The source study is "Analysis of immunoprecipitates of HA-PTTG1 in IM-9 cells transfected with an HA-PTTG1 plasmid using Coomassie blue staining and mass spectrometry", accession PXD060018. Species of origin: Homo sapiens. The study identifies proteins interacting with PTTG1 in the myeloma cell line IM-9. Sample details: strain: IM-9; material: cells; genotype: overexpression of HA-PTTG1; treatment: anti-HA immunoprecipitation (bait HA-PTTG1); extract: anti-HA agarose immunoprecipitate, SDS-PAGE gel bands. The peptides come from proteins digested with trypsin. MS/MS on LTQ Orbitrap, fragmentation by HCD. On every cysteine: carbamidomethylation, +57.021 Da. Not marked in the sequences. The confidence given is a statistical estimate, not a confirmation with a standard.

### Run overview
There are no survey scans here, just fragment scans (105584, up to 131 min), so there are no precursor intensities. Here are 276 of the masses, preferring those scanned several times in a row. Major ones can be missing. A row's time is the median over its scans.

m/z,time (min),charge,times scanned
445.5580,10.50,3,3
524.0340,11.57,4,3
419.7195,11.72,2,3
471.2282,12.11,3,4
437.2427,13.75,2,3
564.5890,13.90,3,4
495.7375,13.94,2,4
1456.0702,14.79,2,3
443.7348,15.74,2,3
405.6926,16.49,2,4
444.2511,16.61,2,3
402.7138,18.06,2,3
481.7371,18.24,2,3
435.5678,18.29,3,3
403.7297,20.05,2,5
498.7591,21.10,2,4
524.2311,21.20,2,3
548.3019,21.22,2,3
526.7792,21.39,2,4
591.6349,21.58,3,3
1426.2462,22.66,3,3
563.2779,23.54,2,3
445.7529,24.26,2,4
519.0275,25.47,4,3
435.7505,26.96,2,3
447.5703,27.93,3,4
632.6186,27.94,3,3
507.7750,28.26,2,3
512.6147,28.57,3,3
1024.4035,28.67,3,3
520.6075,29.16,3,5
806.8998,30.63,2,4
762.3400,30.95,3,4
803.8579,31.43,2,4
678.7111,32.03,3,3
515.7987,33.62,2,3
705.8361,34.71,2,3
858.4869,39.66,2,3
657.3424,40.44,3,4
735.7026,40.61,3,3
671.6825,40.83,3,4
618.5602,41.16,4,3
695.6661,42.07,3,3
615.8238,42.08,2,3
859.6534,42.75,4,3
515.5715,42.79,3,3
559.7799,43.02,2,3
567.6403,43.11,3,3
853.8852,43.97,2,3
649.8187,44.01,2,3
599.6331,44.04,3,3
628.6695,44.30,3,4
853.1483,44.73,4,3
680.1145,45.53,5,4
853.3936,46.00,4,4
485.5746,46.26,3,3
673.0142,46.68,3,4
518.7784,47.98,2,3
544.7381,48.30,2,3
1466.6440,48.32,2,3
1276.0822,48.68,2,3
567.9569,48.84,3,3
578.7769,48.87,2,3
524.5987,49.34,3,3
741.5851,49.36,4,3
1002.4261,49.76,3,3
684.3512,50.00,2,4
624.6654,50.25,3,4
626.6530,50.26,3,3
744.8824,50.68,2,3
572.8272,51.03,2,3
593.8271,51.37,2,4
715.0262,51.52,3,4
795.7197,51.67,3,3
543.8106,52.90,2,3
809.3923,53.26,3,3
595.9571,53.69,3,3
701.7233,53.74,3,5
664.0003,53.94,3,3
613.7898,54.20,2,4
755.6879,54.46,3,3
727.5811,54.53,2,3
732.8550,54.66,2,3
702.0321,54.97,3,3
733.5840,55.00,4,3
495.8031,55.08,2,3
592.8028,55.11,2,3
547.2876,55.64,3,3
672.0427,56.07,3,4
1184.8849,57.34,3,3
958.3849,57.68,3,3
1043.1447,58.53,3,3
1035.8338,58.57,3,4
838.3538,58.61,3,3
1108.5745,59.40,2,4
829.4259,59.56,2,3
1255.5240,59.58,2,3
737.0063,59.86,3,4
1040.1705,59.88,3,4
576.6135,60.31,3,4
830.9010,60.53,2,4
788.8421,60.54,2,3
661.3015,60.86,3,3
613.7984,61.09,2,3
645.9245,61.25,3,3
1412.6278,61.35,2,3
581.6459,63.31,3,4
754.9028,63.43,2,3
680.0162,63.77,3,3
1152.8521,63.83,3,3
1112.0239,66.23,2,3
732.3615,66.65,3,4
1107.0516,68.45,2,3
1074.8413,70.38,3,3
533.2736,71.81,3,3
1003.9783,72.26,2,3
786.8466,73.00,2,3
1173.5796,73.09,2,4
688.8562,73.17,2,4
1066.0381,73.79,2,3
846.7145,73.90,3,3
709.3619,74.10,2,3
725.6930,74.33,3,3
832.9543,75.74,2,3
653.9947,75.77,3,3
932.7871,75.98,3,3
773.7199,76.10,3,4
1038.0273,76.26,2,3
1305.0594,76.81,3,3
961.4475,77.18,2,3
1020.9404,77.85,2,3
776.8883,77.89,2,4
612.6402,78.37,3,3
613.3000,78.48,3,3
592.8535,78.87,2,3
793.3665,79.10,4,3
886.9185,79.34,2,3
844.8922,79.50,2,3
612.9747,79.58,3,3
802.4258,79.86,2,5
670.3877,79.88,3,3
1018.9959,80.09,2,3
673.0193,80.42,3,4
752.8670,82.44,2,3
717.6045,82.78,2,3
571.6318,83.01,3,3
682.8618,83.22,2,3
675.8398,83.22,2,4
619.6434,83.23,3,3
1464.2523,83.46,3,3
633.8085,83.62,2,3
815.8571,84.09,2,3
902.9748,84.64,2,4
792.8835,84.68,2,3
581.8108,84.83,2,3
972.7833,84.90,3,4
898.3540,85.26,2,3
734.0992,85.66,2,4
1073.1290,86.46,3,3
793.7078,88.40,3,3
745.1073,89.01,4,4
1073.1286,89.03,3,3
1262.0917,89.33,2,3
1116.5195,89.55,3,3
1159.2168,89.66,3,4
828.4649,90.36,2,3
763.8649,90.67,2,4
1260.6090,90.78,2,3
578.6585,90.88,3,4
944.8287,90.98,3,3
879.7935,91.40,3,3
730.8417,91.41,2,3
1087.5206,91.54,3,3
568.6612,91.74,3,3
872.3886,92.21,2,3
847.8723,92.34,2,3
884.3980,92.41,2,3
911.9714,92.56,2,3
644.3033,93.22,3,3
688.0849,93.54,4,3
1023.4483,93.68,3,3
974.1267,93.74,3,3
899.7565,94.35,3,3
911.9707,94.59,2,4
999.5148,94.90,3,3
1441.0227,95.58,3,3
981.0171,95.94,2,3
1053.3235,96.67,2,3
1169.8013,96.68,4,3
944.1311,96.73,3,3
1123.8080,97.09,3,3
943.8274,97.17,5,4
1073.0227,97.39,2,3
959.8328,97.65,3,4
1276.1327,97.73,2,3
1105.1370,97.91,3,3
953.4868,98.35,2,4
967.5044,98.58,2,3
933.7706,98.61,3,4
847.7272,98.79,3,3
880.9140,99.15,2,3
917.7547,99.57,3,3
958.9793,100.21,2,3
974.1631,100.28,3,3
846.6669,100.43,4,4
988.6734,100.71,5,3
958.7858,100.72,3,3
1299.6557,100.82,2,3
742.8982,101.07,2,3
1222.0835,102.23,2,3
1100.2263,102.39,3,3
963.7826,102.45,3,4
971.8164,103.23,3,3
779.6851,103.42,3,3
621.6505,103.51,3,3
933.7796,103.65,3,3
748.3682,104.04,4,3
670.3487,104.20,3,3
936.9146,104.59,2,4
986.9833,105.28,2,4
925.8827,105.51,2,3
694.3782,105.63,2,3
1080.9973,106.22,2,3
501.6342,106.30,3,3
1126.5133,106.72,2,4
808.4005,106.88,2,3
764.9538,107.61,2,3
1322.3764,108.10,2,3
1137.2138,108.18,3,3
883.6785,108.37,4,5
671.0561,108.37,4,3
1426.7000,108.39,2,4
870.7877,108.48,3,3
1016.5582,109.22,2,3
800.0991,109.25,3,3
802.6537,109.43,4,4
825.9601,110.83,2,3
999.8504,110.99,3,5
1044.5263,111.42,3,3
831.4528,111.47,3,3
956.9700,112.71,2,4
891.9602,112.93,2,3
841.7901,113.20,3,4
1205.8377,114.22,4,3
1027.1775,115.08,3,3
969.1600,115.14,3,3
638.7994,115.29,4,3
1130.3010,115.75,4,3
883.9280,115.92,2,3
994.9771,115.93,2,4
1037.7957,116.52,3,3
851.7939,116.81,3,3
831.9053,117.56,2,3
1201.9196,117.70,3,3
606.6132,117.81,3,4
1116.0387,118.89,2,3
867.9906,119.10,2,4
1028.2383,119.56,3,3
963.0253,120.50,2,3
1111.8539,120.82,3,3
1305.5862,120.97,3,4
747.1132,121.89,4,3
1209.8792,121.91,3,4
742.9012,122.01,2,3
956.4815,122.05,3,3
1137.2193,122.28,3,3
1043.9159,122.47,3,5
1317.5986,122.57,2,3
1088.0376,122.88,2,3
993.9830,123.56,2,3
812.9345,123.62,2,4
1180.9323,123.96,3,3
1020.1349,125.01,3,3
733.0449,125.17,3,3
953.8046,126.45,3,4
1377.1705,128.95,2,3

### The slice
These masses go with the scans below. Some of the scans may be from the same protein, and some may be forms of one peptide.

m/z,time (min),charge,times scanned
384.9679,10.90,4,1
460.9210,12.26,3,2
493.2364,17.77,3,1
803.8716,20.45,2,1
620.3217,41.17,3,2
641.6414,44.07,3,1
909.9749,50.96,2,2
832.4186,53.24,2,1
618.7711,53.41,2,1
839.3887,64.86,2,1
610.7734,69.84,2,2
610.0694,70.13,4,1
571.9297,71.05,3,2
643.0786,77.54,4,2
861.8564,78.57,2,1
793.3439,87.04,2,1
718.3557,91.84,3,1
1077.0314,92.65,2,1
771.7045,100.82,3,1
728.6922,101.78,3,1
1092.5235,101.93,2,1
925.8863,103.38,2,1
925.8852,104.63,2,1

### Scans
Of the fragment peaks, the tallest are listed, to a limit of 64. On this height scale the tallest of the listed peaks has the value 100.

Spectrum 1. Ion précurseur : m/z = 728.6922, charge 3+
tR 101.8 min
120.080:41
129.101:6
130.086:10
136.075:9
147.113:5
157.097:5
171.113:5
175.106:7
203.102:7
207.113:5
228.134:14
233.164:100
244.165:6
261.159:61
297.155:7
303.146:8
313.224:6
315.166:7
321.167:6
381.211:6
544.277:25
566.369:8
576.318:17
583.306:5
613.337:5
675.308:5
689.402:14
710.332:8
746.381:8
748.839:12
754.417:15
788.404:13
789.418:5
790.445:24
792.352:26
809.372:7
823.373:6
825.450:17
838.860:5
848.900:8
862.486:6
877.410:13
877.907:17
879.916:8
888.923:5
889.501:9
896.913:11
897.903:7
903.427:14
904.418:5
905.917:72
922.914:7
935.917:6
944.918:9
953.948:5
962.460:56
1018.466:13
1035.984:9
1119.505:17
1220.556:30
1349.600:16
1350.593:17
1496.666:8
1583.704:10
Sequences that fit:
1. LFIGGLSFETTDDSLREHF	very high
Annotation: immonium F at 120.080, IG internal at 171.113, TT-CO internal at 175.106, TT internal at 203.102, IGG internal at 228.134, a2 at 233.164, b2 at 261.159, y2 at 303.146, GGLS internal at 315.166, y11++ at 675.308, y12++ at 748.839, y6 at 788.404, y13++ at 792.352, y14++ at 848.900, y15++ at 877.410, y15++ isotope at 877.907, y16-H2O++ at 896.913, y7 at 903.427, y16++ at 905.917, y17-NH3++ at 953.948, y17++ at 962.460, y8 at 1018.466, y18++ at 1035.984, y9 at 1119.505, y10 at 1220.556, y11 at 1349.600, y11 isotope at 1350.593, y12 at 1496.666, y13 at 1583.704

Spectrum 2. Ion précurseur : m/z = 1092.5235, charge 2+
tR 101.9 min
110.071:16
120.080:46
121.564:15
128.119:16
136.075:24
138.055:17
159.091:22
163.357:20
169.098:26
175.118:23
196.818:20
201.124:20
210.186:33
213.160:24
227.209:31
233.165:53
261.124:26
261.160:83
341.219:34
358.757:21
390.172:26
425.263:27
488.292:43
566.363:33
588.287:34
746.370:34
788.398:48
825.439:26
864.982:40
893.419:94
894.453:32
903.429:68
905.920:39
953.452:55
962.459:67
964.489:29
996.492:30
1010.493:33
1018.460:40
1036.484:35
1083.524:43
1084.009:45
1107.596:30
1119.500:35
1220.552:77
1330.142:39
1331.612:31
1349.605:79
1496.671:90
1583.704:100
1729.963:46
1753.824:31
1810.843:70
Same neutral mass as scan 1, in a different charge state and at about the same time. Recurring here: scan 1's y8, y9, y10, y11, y12, y13, y16++ and y17++.
Sequences that fit:
1. LFIGGLSFETTDDSLREHF	high
Annotation: immonium H at 110.071, immonium F at 120.080, LS internal at 201.124, a2 at 233.165, b2 at 261.160, IGGL internal at 341.219, b5 at 488.292, y4 at 588.287, y6 at 788.398, y7 at 903.429, y16++ at 905.920, y17-H2O++ at 953.452, y17++ at 962.459, y8 at 1018.460, p-H2O++ at 1083.524, p-NH3++ at 1084.009, y9 at 1119.500, y10 at 1220.552, y11-H2O at 1331.612, y11 at 1349.605, y12 at 1496.671, y13 at 1583.704, y15 at 1753.824, y16 at 1810.843

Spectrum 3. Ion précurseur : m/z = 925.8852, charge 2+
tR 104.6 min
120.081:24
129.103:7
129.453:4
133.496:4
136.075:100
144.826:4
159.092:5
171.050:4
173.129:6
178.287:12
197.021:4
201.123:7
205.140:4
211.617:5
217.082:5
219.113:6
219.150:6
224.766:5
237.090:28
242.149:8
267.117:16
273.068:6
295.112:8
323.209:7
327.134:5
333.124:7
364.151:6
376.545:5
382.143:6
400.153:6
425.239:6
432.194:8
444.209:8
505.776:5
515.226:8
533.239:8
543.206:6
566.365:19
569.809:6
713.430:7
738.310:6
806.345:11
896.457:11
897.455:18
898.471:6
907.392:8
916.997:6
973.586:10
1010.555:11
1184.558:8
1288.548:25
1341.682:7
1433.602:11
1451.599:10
Sequences that fit:
1. LSCATSGFTFTDYYMS	high
Annotation: immonium F at 120.081, immonium Y at 136.075, a2 at 173.129, b2 at 201.123, TD internal at 217.082, y2 at 237.090, YM-CO internal at 267.117, YM internal at 295.112, YY internal at 327.134, CAT internal at 333.124, FTD internal at 364.151, y3-H2O at 382.143, y3 at 400.153, b4 at 432.194, b5-H2O at 515.226, b5 at 533.239, TDYY internal at 543.206, b8-H2O at 806.345, b9-H2O at 907.392, b12 at 1288.548, b13-H2O at 1433.602

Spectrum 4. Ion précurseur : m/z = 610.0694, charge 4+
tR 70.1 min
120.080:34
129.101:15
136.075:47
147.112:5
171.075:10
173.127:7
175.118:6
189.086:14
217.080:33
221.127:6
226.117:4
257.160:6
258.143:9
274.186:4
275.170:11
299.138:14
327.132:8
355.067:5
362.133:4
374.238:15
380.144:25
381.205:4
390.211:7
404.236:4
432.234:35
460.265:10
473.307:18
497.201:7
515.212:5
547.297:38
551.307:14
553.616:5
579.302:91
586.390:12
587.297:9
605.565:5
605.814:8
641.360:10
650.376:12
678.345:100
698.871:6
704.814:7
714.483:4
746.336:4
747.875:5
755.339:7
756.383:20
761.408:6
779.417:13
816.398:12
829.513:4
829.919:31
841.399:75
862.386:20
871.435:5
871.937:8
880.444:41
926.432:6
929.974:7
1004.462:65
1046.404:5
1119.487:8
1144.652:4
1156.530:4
Sequences that fit:
1. RGFAFVTFDDHDTVDKIVVQK	very high
Annotation: immonium F at 120.080, y1-H2O at 129.101, y1 at 147.112, DT-CO internal at 189.086, DT internal at 217.080, y2-H2O at 257.160, y2-NH3 at 258.143, y2 at 275.170, y3 at 374.238, b7-H2O++ at 381.205, b7++ at 390.211, a4 at 404.236, b4 at 432.234, y4 at 473.307, a5 at 551.307, y14+++ at 553.616, b5 at 579.302, y5 at 586.390, y15+++ at 587.297, p-H2O++++ at 605.565, p-NH3++++ at 605.814, y11++ at 641.360, y12++ at 698.871, b12++ at 704.814, y6 at 714.483, b13-H2O++ at 746.336, y13-NH3++ at 747.875, b13++ at 755.339, y13++ at 756.383, b7-H2O at 761.408, b7 at 779.417, y7 at 829.513, y14++ at 829.919, b15++ at 862.386, y15-H2O++ at 871.435, y15-NH3++ at 871.937, y15++ at 880.444, b16++ at 926.432, y16++ at 929.974, y10 at 1144.652, b10 at 1156.530

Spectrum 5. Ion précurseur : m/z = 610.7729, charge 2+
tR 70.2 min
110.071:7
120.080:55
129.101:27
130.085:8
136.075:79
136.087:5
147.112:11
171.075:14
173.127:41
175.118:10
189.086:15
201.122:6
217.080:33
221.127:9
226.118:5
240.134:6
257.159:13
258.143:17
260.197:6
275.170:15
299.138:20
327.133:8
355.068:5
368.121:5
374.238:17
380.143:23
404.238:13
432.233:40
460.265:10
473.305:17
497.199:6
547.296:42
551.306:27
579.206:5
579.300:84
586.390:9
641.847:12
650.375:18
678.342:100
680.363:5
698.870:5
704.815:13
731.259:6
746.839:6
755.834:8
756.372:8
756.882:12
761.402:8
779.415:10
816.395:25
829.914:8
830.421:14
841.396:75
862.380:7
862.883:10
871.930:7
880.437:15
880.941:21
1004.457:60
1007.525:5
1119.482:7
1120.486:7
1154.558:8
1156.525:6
Sequences that fit:
1. TDYYMSWVR	very high
Annotation: immonium Y at 136.075, y1 at 175.118, a2 at 189.086, b2 at 217.080, y2-NH3 at 257.159, b3 at 380.143, y3 at 460.265, y4 at 547.296, y6 at 841.396, y7 at 1004.457, y8 at 1119.482, y8 isotope at 1120.486

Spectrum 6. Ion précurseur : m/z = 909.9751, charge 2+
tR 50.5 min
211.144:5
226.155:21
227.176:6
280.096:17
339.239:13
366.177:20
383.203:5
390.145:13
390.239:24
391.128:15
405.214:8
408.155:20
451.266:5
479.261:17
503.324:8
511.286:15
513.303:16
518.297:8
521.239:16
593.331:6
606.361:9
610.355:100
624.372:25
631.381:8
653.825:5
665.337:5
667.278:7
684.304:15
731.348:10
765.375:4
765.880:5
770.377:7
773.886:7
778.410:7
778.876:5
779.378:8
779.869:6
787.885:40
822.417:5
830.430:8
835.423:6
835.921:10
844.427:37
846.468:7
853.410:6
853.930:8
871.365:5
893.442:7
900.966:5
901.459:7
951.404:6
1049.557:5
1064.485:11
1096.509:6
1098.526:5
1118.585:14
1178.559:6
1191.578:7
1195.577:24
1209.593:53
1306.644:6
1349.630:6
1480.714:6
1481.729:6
Sequences that fit:
1. IPKPSTPPGSSCPPGNIL	very high
Annotation: b2 at 211.144, PK internal at 226.155, y2-H2O at 227.176, b3 at 339.239, PPGN internal at 366.177, PPGNI internal at 479.261, PKPST internal at 511.286, y5 at 513.303, y6-NH3 at 593.331, b6-H2O at 606.361, y6 at 610.355, b6 at 624.372, b13++ at 653.825, b16-H2O++ at 778.876, b16-NH3++ at 779.378, b16++ at 787.885, b17-H2O++ at 835.423, b17-NH3++ at 835.921, b17++ at 844.427, p-H2O++ at 900.966, p-NH3++ at 901.459, b11 at 1049.557, y11 at 1098.526, y12-NH3 at 1178.559, b12-H2O at 1191.578, y12 at 1195.577, b12 at 1209.593, b13 at 1306.644, y15 at 1480.714, y15 isotope at 1481.729

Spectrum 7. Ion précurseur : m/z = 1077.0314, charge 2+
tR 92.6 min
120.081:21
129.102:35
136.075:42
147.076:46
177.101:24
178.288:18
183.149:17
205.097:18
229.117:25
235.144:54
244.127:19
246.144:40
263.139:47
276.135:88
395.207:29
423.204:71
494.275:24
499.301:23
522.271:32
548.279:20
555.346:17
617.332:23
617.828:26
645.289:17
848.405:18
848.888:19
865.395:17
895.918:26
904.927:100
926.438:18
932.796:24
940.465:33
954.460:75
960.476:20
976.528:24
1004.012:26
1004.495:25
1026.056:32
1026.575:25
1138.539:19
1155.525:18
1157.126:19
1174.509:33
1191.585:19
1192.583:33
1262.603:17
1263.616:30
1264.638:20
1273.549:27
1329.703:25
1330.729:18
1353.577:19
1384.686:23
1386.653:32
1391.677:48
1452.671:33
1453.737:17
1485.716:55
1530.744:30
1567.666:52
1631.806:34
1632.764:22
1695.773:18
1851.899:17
Sequences that fit:
1. GFAFVTFDDHDTVDKIVVQ	very high
Annotation: immonium F at 120.081, y1 at 147.076, a2 at 177.101, b2 at 205.097, y2-NH3 at 229.117, DK internal at 244.127, y2 at 246.144, b3 at 276.135, a4 at 395.207, b4 at 423.204, a5 at 494.275, b5 at 522.271, b16-H2O++ at 895.918, b16++ at 904.927, b17++ at 954.460, b18++ at 1004.012, b12 at 1353.577, b13 at 1452.671, y13 at 1530.744, b14 at 1567.666, y14 at 1631.806, b15 at 1695.773

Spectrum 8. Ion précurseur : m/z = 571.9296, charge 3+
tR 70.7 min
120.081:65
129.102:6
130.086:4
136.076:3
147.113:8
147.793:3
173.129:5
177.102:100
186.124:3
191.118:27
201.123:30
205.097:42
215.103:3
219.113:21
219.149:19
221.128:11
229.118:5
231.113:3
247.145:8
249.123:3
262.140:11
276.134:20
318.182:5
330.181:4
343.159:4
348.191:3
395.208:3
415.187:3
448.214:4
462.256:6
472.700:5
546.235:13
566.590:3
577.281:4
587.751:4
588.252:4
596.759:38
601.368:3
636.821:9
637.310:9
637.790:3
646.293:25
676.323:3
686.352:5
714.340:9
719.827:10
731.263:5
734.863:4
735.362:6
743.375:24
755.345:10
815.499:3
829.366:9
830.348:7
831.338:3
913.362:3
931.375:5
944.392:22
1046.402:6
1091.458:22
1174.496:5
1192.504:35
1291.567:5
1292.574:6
Relative to scan 7, the neutral mass is about 439.28 Da lighter. Shared peaks include scan 7's b2 and b3. Moved by the same mass: scan 7's y13 to 1091.458 (y9 here), y14 to 1192.504 (y10 here).
Sequences that fit:
1. GFAFVTFDDHDTVDK	very high
Annotation: immonium F at 120.081, y1-H2O at 129.102, y1-NH3 at 130.086, y1 at 147.113, VT-CO internal at 173.129, a2 at 177.102, FA-CO internal at 191.118, VT internal at 201.123, b2 at 205.097, VD internal at 215.103, FA internal at 219.113, FV-CO internal at 219.149, TF-CO internal at 221.128, TF-H2O internal at 231.113, FV internal at 247.145, TF internal at 249.123, y2 at 262.140, b3 at 276.134, AFV internal at 318.182, FVT-H2O internal at 330.181, FVT internal at 348.191, y7++ at 415.187, y4 at 462.256, y8++ at 472.700, y9++ at 546.235, y5 at 577.281, y10-H2O++ at 587.751, y10-H2O++ isotope at 588.252, y10++ at 596.759, y11++ at 646.293, y6 at 714.340, y12++ at 719.827, y13++ at 755.345, y7 at 829.366, y8 at 944.392, y9 at 1091.458, y10-H2O at 1174.496, y10 at 1192.504, y11 at 1291.567, y11 isotope at 1292.574

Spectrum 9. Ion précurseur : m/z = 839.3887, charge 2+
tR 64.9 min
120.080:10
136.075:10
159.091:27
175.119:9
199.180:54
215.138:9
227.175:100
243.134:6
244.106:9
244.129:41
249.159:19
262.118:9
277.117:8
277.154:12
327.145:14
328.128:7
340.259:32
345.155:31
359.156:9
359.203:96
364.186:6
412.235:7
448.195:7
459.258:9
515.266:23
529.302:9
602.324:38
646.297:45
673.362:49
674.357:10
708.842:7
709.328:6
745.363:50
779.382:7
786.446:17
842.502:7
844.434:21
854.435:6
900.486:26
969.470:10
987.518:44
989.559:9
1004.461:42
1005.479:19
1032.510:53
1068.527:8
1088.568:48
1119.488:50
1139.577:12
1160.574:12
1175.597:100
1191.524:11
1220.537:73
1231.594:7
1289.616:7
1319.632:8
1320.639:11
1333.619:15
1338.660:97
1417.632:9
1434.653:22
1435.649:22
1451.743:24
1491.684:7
Sequences that fit:
1. WGTLTDCVVMRDPQ	very high
Annotation: immonium W at 159.091, b2 at 244.106, y2 at 244.129, b3-H2O at 327.145, b3 at 345.155, y3 at 359.156, y5 at 646.297, y12-H2O++ at 708.842, y6 at 745.363, y7 at 844.434, y8 at 1004.461, y9 at 1119.488, y10 at 1220.537, b11 at 1319.632, b11 isotope at 1320.639, y11 at 1333.619, b12-NH3 at 1417.632, b12 at 1434.653, b12 isotope at 1435.649, y13 at 1491.684

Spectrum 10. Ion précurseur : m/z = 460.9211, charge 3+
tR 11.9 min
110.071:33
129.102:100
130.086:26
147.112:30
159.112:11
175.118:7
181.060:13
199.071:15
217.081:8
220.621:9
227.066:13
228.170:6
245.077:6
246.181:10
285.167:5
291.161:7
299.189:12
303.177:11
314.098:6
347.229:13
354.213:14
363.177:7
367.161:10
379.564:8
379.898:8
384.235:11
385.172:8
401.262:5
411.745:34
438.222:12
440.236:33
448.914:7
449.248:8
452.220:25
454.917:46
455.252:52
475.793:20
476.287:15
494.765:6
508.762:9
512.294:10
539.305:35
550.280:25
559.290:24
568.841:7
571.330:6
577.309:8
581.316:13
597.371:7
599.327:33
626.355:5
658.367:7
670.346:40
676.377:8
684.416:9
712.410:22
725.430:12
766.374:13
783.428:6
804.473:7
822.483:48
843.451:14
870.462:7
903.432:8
Sequences that fit:
1. EDSVKPGAHLTVK	very high
Annotation: immonium H at 110.071, y1-H2O at 129.102, y1-NH3 at 130.086, y1 at 147.112, a2 at 217.081, b2-H2O at 227.066, y2-H2O at 228.170, b2 at 245.077, y2 at 246.181, y5++ at 299.189, b3-H2O at 314.098, y3 at 347.229, y7-H2O++ at 354.213, PGAH internal at 363.177, y11+++ at 379.564, y11+++ isotope at 379.898, y8++ at 411.745, b9-H2O++ at 452.220, p-H2O+++ at 454.917, p-H2O+++ isotope at 455.252, y9++ at 475.793, b10-H2O++ at 508.762, b11-H2O++ at 559.290, y11++ at 568.841, PGAHLT internal at 577.309, y5 at 597.371, y12++ at 626.355, y7 at 725.430, b8-H2O at 766.374, y8-H2O at 804.473, y8 at 822.483, b9-H2O at 903.432
Apparently also in the isolation window: RQVQSLMVHQR, charge 3, m/z 461.25; its peaks: y1 at 175.118, b2 at 285.167, y2 at 303.177, b3 at 384.235, y3 at 440.236, b4 at 512.294, y4 at 539.305, b5 at 599.327, y5 at 670.346, b6 at 712.410, y6 at 783.428, b7 at 843.451, y7 at 870.462

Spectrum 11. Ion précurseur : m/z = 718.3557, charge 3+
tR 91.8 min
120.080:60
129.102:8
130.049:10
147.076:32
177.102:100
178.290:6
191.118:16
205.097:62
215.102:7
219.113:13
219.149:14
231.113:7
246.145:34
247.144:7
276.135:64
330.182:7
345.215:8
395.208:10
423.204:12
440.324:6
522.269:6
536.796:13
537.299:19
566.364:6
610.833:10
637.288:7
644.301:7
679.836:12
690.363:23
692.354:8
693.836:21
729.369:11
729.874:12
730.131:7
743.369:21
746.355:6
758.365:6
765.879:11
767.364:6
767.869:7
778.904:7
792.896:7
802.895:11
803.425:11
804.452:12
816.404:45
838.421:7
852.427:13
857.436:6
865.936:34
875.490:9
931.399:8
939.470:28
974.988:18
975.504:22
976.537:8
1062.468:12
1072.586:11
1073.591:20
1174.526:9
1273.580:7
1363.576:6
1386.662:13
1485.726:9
The same neutral mass as scan 7, at another charge. Shared peaks include scan 7's b2, b3, b4, b5, y1 and y2.
Sequences that fit:
1. GFAFVTFDDHDTVDKIVVQ	very high
Annotation: immonium F at 120.080, y1-NH3 at 130.049, y1 at 147.076, a2 at 177.102, FA-CO internal at 191.118, b2 at 205.097, VD internal at 215.102, FA internal at 219.113, FV-CO internal at 219.149, y2 at 246.145, FV internal at 247.144, b3 at 276.135, y3 at 345.215, a4 at 395.208, b4 at 423.204, KIVV internal at 440.324, b5 at 522.269, y13++ at 765.879, y14++ at 816.404, y15++ at 865.936, y16++ at 939.470, y17++ at 974.988

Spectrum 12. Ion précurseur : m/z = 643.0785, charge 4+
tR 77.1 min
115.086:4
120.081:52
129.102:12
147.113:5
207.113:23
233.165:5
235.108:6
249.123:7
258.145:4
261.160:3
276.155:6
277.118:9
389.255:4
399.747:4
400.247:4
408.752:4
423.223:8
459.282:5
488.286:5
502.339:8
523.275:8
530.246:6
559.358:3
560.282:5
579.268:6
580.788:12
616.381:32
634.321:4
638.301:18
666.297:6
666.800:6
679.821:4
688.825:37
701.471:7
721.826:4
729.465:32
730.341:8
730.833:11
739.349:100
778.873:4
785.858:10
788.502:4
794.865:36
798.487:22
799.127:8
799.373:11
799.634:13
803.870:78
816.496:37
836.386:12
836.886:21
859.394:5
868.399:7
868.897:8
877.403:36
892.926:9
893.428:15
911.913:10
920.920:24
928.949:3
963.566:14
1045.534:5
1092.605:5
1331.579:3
Sequences that fit:
1. KLFIGGLSFETTDDSLREHFEK	very high
Annotation: immonium F at 120.081, y1-H2O at 129.102, y1 at 147.113, SF-CO internal at 207.113, LF-CO internal at 233.165, SF internal at 235.108, FE-CO internal at 249.123, y2-H2O at 258.145, LF internal at 261.160, y2 at 276.155, FE internal at 277.118, b3 at 389.255, b8-H2O++ at 399.747, b8-H2O++ isotope at 400.247, b8++ at 408.752, y3 at 423.223, b4 at 502.339, y8++ at 523.275, b5 at 559.358, y4 at 560.282, y9++ at 580.788, b6 at 616.381, y10++ at 638.301, y11-H2O++ at 679.821, y11++ at 688.825, a7 at 701.471, b7 at 729.465, y12-H2O++ at 730.341, y12-NH3++ at 730.833, y12++ at 739.349, a8 at 788.502, y13-H2O++ at 794.865, b8-H2O at 798.487, y13++ at 803.870, b8 at 816.496, y14-H2O++ at 868.399, y14-NH3++ at 868.897, y14++ at 877.403, y15-H2O++ at 911.913, y15++ at 920.920, b9 at 963.566, y8 at 1045.534, b10 at 1092.605

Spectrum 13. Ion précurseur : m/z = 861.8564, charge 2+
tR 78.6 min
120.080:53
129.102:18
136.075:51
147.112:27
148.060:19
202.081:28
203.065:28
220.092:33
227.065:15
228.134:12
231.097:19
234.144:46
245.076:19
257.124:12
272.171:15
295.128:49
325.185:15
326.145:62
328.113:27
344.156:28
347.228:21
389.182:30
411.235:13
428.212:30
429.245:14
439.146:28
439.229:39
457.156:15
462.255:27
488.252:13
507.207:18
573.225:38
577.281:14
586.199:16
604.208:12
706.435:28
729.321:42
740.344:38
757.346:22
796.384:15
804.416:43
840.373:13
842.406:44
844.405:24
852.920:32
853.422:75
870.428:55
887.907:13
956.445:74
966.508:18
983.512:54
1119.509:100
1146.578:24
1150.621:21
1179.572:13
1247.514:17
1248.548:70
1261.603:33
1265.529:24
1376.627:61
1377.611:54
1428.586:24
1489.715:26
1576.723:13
Sequences that fit:
1. EDTEEYNLRDYFE	very high
Annotation: immonium F at 120.080, immonium Y at 136.075, y1 at 148.060, b2-H2O at 227.065, b2 at 245.076, y2 at 295.128, b3-H2O at 328.113, b4-H2O at 457.156, y4 at 573.225, b5-H2O at 586.199, b5 at 604.208, y5 at 729.321, y6 at 842.406, y7 at 956.445, y8 at 1119.509, b10-H2O at 1247.514, y9 at 1248.548, b10 at 1265.529, b11 at 1428.586

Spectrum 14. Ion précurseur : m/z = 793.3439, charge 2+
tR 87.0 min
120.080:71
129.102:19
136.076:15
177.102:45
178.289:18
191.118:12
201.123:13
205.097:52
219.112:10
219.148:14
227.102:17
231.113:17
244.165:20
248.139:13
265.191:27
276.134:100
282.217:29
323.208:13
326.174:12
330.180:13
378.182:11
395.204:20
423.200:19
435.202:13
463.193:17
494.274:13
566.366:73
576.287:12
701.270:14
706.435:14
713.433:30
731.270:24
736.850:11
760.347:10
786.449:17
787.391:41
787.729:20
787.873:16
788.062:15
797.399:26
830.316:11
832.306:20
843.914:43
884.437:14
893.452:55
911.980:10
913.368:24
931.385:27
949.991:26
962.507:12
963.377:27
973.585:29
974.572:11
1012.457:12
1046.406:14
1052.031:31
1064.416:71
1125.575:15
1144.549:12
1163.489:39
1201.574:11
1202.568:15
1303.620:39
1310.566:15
Relative to scan 8, the neutral mass is about 128.09 Da lighter. Recurring here: that scan's b2 and b3. Shifted by that mass: that scan's y7 to 701.270 (y6 here), y9 to 963.377 (y8 here), y10 to 1064.416 (y9 here), y11 to 1163.489 (y10 here).
Sequences that fit:
1. GFAFVTFDDHDTVD	high
Annotation: immonium F at 120.080, a2 at 177.102, b2 at 205.097, a3 at 248.139, b3 at 276.134, b4 at 423.200, y6 at 701.270, y8 at 963.377, y9-H2O at 1046.406, y9 at 1064.416, y10 at 1163.489, y11 at 1310.566

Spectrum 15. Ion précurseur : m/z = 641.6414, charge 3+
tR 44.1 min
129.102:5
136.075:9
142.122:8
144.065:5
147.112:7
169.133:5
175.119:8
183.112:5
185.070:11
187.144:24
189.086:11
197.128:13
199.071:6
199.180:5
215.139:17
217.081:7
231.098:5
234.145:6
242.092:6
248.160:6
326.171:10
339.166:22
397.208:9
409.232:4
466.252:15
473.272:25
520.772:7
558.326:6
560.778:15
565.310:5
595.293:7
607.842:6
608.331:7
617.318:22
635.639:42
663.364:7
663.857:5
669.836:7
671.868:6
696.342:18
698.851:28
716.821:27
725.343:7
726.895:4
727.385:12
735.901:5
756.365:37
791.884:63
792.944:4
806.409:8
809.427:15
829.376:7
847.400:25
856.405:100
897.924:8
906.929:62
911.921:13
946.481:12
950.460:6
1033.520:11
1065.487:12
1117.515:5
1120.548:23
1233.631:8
Sequences that fit:
1. W[Oxidation]GTLTDCVVMRDPQTK	very low
Annotation: y1-H2O at 129.102, y1 at 147.112, b2-H2O at 242.092, y2 at 248.160, y4 at 473.272, y10++ at 617.318, p-H2O+++ at 635.639, b12-H2O++ at 716.821, y12++ at 725.343, y6-NH3 at 727.385, b14-H2O++ at 829.376, y10 at 1233.631

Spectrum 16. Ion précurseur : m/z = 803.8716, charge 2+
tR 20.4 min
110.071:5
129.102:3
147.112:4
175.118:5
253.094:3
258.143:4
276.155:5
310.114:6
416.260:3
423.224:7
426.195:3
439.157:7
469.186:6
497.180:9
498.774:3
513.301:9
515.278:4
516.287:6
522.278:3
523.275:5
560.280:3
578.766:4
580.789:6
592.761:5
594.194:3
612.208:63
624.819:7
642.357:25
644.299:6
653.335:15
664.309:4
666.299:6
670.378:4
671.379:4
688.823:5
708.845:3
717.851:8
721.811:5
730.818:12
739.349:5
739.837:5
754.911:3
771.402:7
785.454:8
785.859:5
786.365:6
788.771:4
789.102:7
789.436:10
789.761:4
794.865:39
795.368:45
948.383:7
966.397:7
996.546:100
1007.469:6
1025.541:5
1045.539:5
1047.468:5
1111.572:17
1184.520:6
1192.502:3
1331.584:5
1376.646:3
Against scan 12, the neutral mass is about 962.56 Da lighter. The peaks in common include that scan's y2, y3, y4, y8, y8++, y9++, y11++ and y12++.
Sequences that fit:
1. ETTDDSLREHFEK	very high
Annotation: immonium H at 110.071, y1-H2O at 129.102, y1 at 147.112, y2-H2O at 258.143, y2 at 276.155, y3 at 423.224, y8++ at 523.275, y4 at 560.280, y9++ at 580.789, b10++ at 592.761, b11++ at 666.299, y11++ at 688.823, b12-H2O++ at 721.811, b12++ at 730.818, y12++ at 739.349, p-H2O++ at 794.865, p-NH3++ at 795.368, y8 at 1045.539, b9 at 1047.468, b10 at 1184.520, b11 at 1331.584, y11 at 1376.646

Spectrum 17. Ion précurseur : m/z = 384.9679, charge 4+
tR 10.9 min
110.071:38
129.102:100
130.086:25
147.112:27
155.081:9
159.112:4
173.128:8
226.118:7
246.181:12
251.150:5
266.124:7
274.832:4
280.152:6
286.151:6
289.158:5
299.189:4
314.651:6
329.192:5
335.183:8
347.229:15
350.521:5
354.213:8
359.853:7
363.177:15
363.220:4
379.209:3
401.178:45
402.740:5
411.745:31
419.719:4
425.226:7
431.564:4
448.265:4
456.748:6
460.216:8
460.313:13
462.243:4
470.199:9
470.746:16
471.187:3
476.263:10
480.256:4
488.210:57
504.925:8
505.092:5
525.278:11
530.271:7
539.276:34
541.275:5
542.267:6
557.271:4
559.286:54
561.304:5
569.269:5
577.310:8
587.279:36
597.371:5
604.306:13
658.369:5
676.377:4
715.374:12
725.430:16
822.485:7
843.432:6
Against scan 10, the neutral mass is about 156.10 Da heavier. Recurring here: that scan's y1, y2, y3, y5, y5++, y7, y8 and y8++. Shifted by that mass: scan 10's b2 to 401.178 (b3 here).
Sequences that fit:
1. REDSVKPGAHLTVK	very high
Annotation: immonium H at 110.071, y1-H2O at 129.102, y1-NH3 at 130.086, y1 at 147.112, PG internal at 155.081, PGA internal at 226.118, y2 at 246.181, HL internal at 251.150, GAH internal at 266.124, y8+++ at 274.832, b2 at 286.151, y5++ at 299.189, y3 at 347.229, y7-H2O++ at 354.213, b10+++ at 359.853, PGAH internal at 363.177, y7++ at 363.220, GAHL internal at 379.209, b3 at 401.178, y8-H2O++ at 402.740, y8++ at 411.745, a4 at 460.216, y4 at 460.313, b4-H2O at 470.199, b9++ at 470.746, b4-NH3 at 471.187, PGAHL internal at 476.263, b4 at 488.210, b10-H2O++ at 530.271, b10++ at 539.276, a5 at 559.286, b5-H2O at 569.269, PGAHLT internal at 577.310, b5 at 587.279, y5 at 597.371, b6 at 715.374, y7 at 725.430, y8 at 822.485

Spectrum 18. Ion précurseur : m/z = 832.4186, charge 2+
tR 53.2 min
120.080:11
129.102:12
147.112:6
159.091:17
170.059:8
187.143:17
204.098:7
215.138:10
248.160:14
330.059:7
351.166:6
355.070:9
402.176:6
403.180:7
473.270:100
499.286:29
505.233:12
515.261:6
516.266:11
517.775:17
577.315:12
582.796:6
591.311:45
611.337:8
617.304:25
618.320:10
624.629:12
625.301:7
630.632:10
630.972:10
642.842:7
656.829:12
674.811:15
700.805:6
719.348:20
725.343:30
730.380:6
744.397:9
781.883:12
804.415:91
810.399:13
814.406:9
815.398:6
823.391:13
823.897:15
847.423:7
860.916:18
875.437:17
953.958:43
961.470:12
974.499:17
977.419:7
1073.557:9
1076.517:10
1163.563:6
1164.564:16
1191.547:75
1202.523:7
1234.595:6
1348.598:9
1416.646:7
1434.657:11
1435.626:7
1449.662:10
Sequences that fit:
1. TLTDCVVMRDPQTK	high
Annotation: y1-H2O at 129.102, y1 at 147.112, a2 at 187.143, b2 at 215.138, y2 at 248.160, y4 at 473.270, y10++ at 617.304, y11++ at 674.811, y12++ at 725.343, y6 at 744.397, y13++ at 781.883, p-H2O++ at 823.391, p-NH3++ at 823.897, y7 at 875.437, y8 at 974.499, y9 at 1073.557, b9 at 1076.517, b10 at 1191.547, b12 at 1416.646, y12 at 1449.662

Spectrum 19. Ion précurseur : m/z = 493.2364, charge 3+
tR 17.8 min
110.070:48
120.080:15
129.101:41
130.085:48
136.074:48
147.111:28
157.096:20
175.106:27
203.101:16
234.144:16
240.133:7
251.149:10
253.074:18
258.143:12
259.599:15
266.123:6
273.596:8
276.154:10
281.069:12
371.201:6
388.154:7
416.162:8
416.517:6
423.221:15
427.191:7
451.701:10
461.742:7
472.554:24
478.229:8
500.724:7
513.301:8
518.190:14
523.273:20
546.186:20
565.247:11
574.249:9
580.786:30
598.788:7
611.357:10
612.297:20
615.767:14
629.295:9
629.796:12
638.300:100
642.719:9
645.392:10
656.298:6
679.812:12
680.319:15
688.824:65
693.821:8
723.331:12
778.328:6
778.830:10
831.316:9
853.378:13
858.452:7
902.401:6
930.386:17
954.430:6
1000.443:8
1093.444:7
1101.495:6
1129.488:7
Relative to scan 16, the neutral mass is about 129.04 Da lighter. Recurring here: that scan's y1, y2, y3, y8++, y9++ and y11++.
Sequences that fit:
1. TTDDSLREHFEK	very high
Annotation: immonium H at 110.070, immonium F at 120.080, y1-H2O at 129.101, y1-NH3 at 130.085, y1 at 147.111, a2 at 175.106, b2 at 203.101, y2-H2O at 258.143, y2 at 276.154, y3 at 423.221, y8++ at 523.273, y9++ at 580.786, y10-H2O++ at 629.295, y10-H2O++ isotope at 629.796, y10++ at 638.300, y11-H2O++ at 679.812, y11-NH3++ at 680.319, y11++ at 688.824

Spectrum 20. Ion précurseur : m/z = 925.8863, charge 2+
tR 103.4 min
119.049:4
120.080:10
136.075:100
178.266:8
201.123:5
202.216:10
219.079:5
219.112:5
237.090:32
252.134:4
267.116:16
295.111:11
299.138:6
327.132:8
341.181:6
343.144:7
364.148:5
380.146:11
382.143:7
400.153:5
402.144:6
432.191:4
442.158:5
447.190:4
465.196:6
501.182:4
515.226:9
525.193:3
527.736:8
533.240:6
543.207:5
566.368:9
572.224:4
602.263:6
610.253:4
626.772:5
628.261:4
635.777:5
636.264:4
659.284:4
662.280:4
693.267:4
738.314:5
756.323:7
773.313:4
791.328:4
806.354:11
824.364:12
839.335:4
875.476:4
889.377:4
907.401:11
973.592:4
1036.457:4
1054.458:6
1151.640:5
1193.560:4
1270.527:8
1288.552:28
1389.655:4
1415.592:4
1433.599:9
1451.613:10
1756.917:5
Same precursor as scan 3. Shared peaks include scan 3's b2, b4, b5, b12, y2 and y3.
Sequences that fit:
1. LSCATSGFTFTDYYMS	high
Annotation: immonium F at 120.080, immonium Y at 136.075, b2 at 201.123, y2-H2O at 219.079, y2 at 237.090, YM-CO internal at 267.116, YM internal at 295.111, YY-CO internal at 299.138, YY internal at 327.132, b3-H2O at 343.144, FTD internal at 364.148, TDY internal at 380.146, y3-H2O at 382.143, y3 at 400.153, b4 at 432.191, DYY internal at 442.158, TFTD internal at 465.196, b5-H2O at 515.226, b5 at 533.240, TDYY internal at 543.207, b6-H2O at 602.263, b7-H2O at 659.284, b8-H2O at 806.354, b8 at 824.364, b9-H2O at 907.401, b10-H2O at 1054.458, b12 at 1288.552, b13-H2O at 1433.599, b13 at 1451.613

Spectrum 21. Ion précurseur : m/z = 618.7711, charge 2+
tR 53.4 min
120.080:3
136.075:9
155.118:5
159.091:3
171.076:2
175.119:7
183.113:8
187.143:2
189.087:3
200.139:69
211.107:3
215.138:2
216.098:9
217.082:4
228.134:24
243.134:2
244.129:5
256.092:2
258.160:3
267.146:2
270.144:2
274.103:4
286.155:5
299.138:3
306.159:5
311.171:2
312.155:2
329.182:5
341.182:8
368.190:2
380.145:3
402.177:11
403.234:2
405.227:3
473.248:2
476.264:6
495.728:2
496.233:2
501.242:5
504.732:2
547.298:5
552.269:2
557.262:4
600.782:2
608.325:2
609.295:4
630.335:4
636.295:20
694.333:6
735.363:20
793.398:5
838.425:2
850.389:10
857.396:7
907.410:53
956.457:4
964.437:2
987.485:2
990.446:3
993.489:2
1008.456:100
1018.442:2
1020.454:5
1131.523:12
Against scan 5, this peptide measures about 16.00 Da heavier. Shared peaks include that scan's b2, b3, y1 and y4. Moved by the same mass: scan 5's y6 to 857.396, y7 to 1020.454.
Sequences that fit:
1. TDYYM[Oxidation]SWVR	moderate
Annotation: immonium Y at 136.075, immonium W at 159.091, y1 at 175.119, a2 at 189.087, b2 at 217.082, b3 at 380.145, y4 at 547.298, y5-CH4SO at 630.335, y5 at 694.333, y6-CH4SO at 793.398, y6 at 857.396, y7-CH4SO at 956.457, y7 at 1020.454

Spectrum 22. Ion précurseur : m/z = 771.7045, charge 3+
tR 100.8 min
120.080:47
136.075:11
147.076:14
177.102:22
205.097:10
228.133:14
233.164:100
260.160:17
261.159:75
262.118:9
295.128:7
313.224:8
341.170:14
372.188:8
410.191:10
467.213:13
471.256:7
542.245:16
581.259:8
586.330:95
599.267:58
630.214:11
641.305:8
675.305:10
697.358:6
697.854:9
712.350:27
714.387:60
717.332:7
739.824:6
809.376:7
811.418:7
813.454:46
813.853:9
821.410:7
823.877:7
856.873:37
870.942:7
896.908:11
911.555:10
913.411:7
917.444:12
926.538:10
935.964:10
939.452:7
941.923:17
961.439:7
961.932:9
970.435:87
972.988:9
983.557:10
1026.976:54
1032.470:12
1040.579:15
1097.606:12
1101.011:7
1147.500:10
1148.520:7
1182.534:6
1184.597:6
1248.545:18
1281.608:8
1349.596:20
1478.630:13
Relative to scan 1, the neutral mass is about 129.04 Da heavier. Recurring here: scan 1's b2. Shifted by that mass: scan 1's y6 to 917.444 (y7 here), y7 to 1032.470 (y8 here), y8 to 1147.500 (y9 here), y9 to 1248.545 (y10 here), y10 to 1349.596 (y11 here).
Sequences that fit:
1. LFIGGLSFETTDDSLREHFE	very high
Annotation: immonium F at 120.080, IGG internal at 228.133, a2 at 233.164, b2 at 261.159, y2 at 295.128, y11++ at 675.305, y5 at 717.332, y12++ at 739.824, y14++ at 856.873, y15++ at 913.411, y7 at 917.444, y16++ at 941.923, y17++ at 970.435, y18++ at 1026.976, y8 at 1032.470, y9 at 1147.500, y10 at 1248.545, y11 at 1349.596, y12 at 1478.630

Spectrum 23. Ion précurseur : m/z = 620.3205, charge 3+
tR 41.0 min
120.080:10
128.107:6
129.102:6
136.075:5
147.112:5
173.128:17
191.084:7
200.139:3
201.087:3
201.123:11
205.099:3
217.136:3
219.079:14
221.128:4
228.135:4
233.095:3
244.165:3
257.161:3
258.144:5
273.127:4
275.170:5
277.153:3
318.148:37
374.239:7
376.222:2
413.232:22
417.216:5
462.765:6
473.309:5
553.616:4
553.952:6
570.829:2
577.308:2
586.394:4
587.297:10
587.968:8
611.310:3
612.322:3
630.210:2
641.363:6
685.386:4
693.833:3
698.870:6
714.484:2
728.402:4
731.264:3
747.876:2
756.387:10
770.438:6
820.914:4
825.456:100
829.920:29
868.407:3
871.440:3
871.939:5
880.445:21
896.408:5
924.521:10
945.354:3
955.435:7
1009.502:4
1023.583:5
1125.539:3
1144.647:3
Relative to scan 4, the neutral mass is about 578.31 Da lighter. Shared peaks include scan 4's y10, y11++, y12++, y13++, y14++, y14+++, y15++ and y15+++.
Sequences that fit:
1. VTFDDHDTVDKIVVQK	very high
Annotation: immonium F at 120.080, y1-H2O at 129.102, y1 at 147.112, a2 at 173.128, b2 at 201.123, y2-H2O at 257.161, y2-NH3 at 258.144, y2 at 275.170, y3 at 374.239, y4 at 473.309, y14+++ at 553.616, y14+++ isotope at 553.952, y5 at 586.394, y15+++ at 587.297, y11++ at 641.363, b12++ at 693.833, y12++ at 698.870, y6 at 714.484, y13-NH3++ at 747.876, y13++ at 756.387, y14-H2O++ at 820.914, y14++ at 829.920, y15-H2O++ at 871.440, y15-NH3++ at 871.939, y15++ at 880.445, y10 at 1144.647

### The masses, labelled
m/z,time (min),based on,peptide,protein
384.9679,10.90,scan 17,REDSVKPGAHLTVK,HNRNPA3
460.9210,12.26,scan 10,EDSVKPGAHLTVK,HNRNPA3
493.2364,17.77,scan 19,TTDDSLREHFEK,HNRNPA3
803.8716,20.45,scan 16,ETTDDSLREHFEK,HNRNPA3
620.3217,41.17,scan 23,VTFDDHDTVDKIVVQK,HNRNPA3
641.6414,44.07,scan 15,W[Oxidation]GTLTDCVVMRDPQTK (only a guess),"HNRNPA3, if the peptide is right"
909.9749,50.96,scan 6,IPKPSTPPGSSCPPGNIL,-
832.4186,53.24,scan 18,TLTDCVVMRDPQTK,HNRNPA3
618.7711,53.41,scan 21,TDYYM[Oxidation]SWVR (uncertain),-
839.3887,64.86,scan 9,WGTLTDCVVMRDPQ,HNRNPA3
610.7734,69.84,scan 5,TDYYMSWVR,-
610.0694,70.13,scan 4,RGFAFVTFDDHDTVDKIVVQK,HNRNPA3
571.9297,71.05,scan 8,GFAFVTFDDHDTVDK,HNRNPA3
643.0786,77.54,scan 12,KLFIGGLSFETTDDSLREHFEK,HNRNPA3
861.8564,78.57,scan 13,EDTEEYNLRDYFE,HNRNPA3
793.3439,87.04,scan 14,GFAFVTFDDHDTVD,HNRNPA3
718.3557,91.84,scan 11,GFAFVTFDDHDTVDKIVVQ,HNRNPA3
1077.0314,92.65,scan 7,GFAFVTFDDHDTVDKIVVQ,HNRNPA3
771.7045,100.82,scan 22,LFIGGLSFETTDDSLREHFE,HNRNPA3
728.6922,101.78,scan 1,LFIGGLSFETTDDSLREHF,HNRNPA3
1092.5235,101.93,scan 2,LFIGGLSFETTDDSLREHF,HNRNPA3
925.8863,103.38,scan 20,LSCATSGFTFTDYYMS,-
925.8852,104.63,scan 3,LSCATSGFTFTDYYMS,-

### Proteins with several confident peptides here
- Scans 1, 2, 4, 7, 8, 9, 10, 11, 12, 13, 14, 16, 17, 18, 19, 22 and 23: 15 peptides of Heterogeneous nuclear ribonucleoprotein A3 (HNRNPA3, P51991). These scans cover residues 36-73, 113-126, 135-147 and 167-187 of its 378 residues. Scan 15 may belong here too.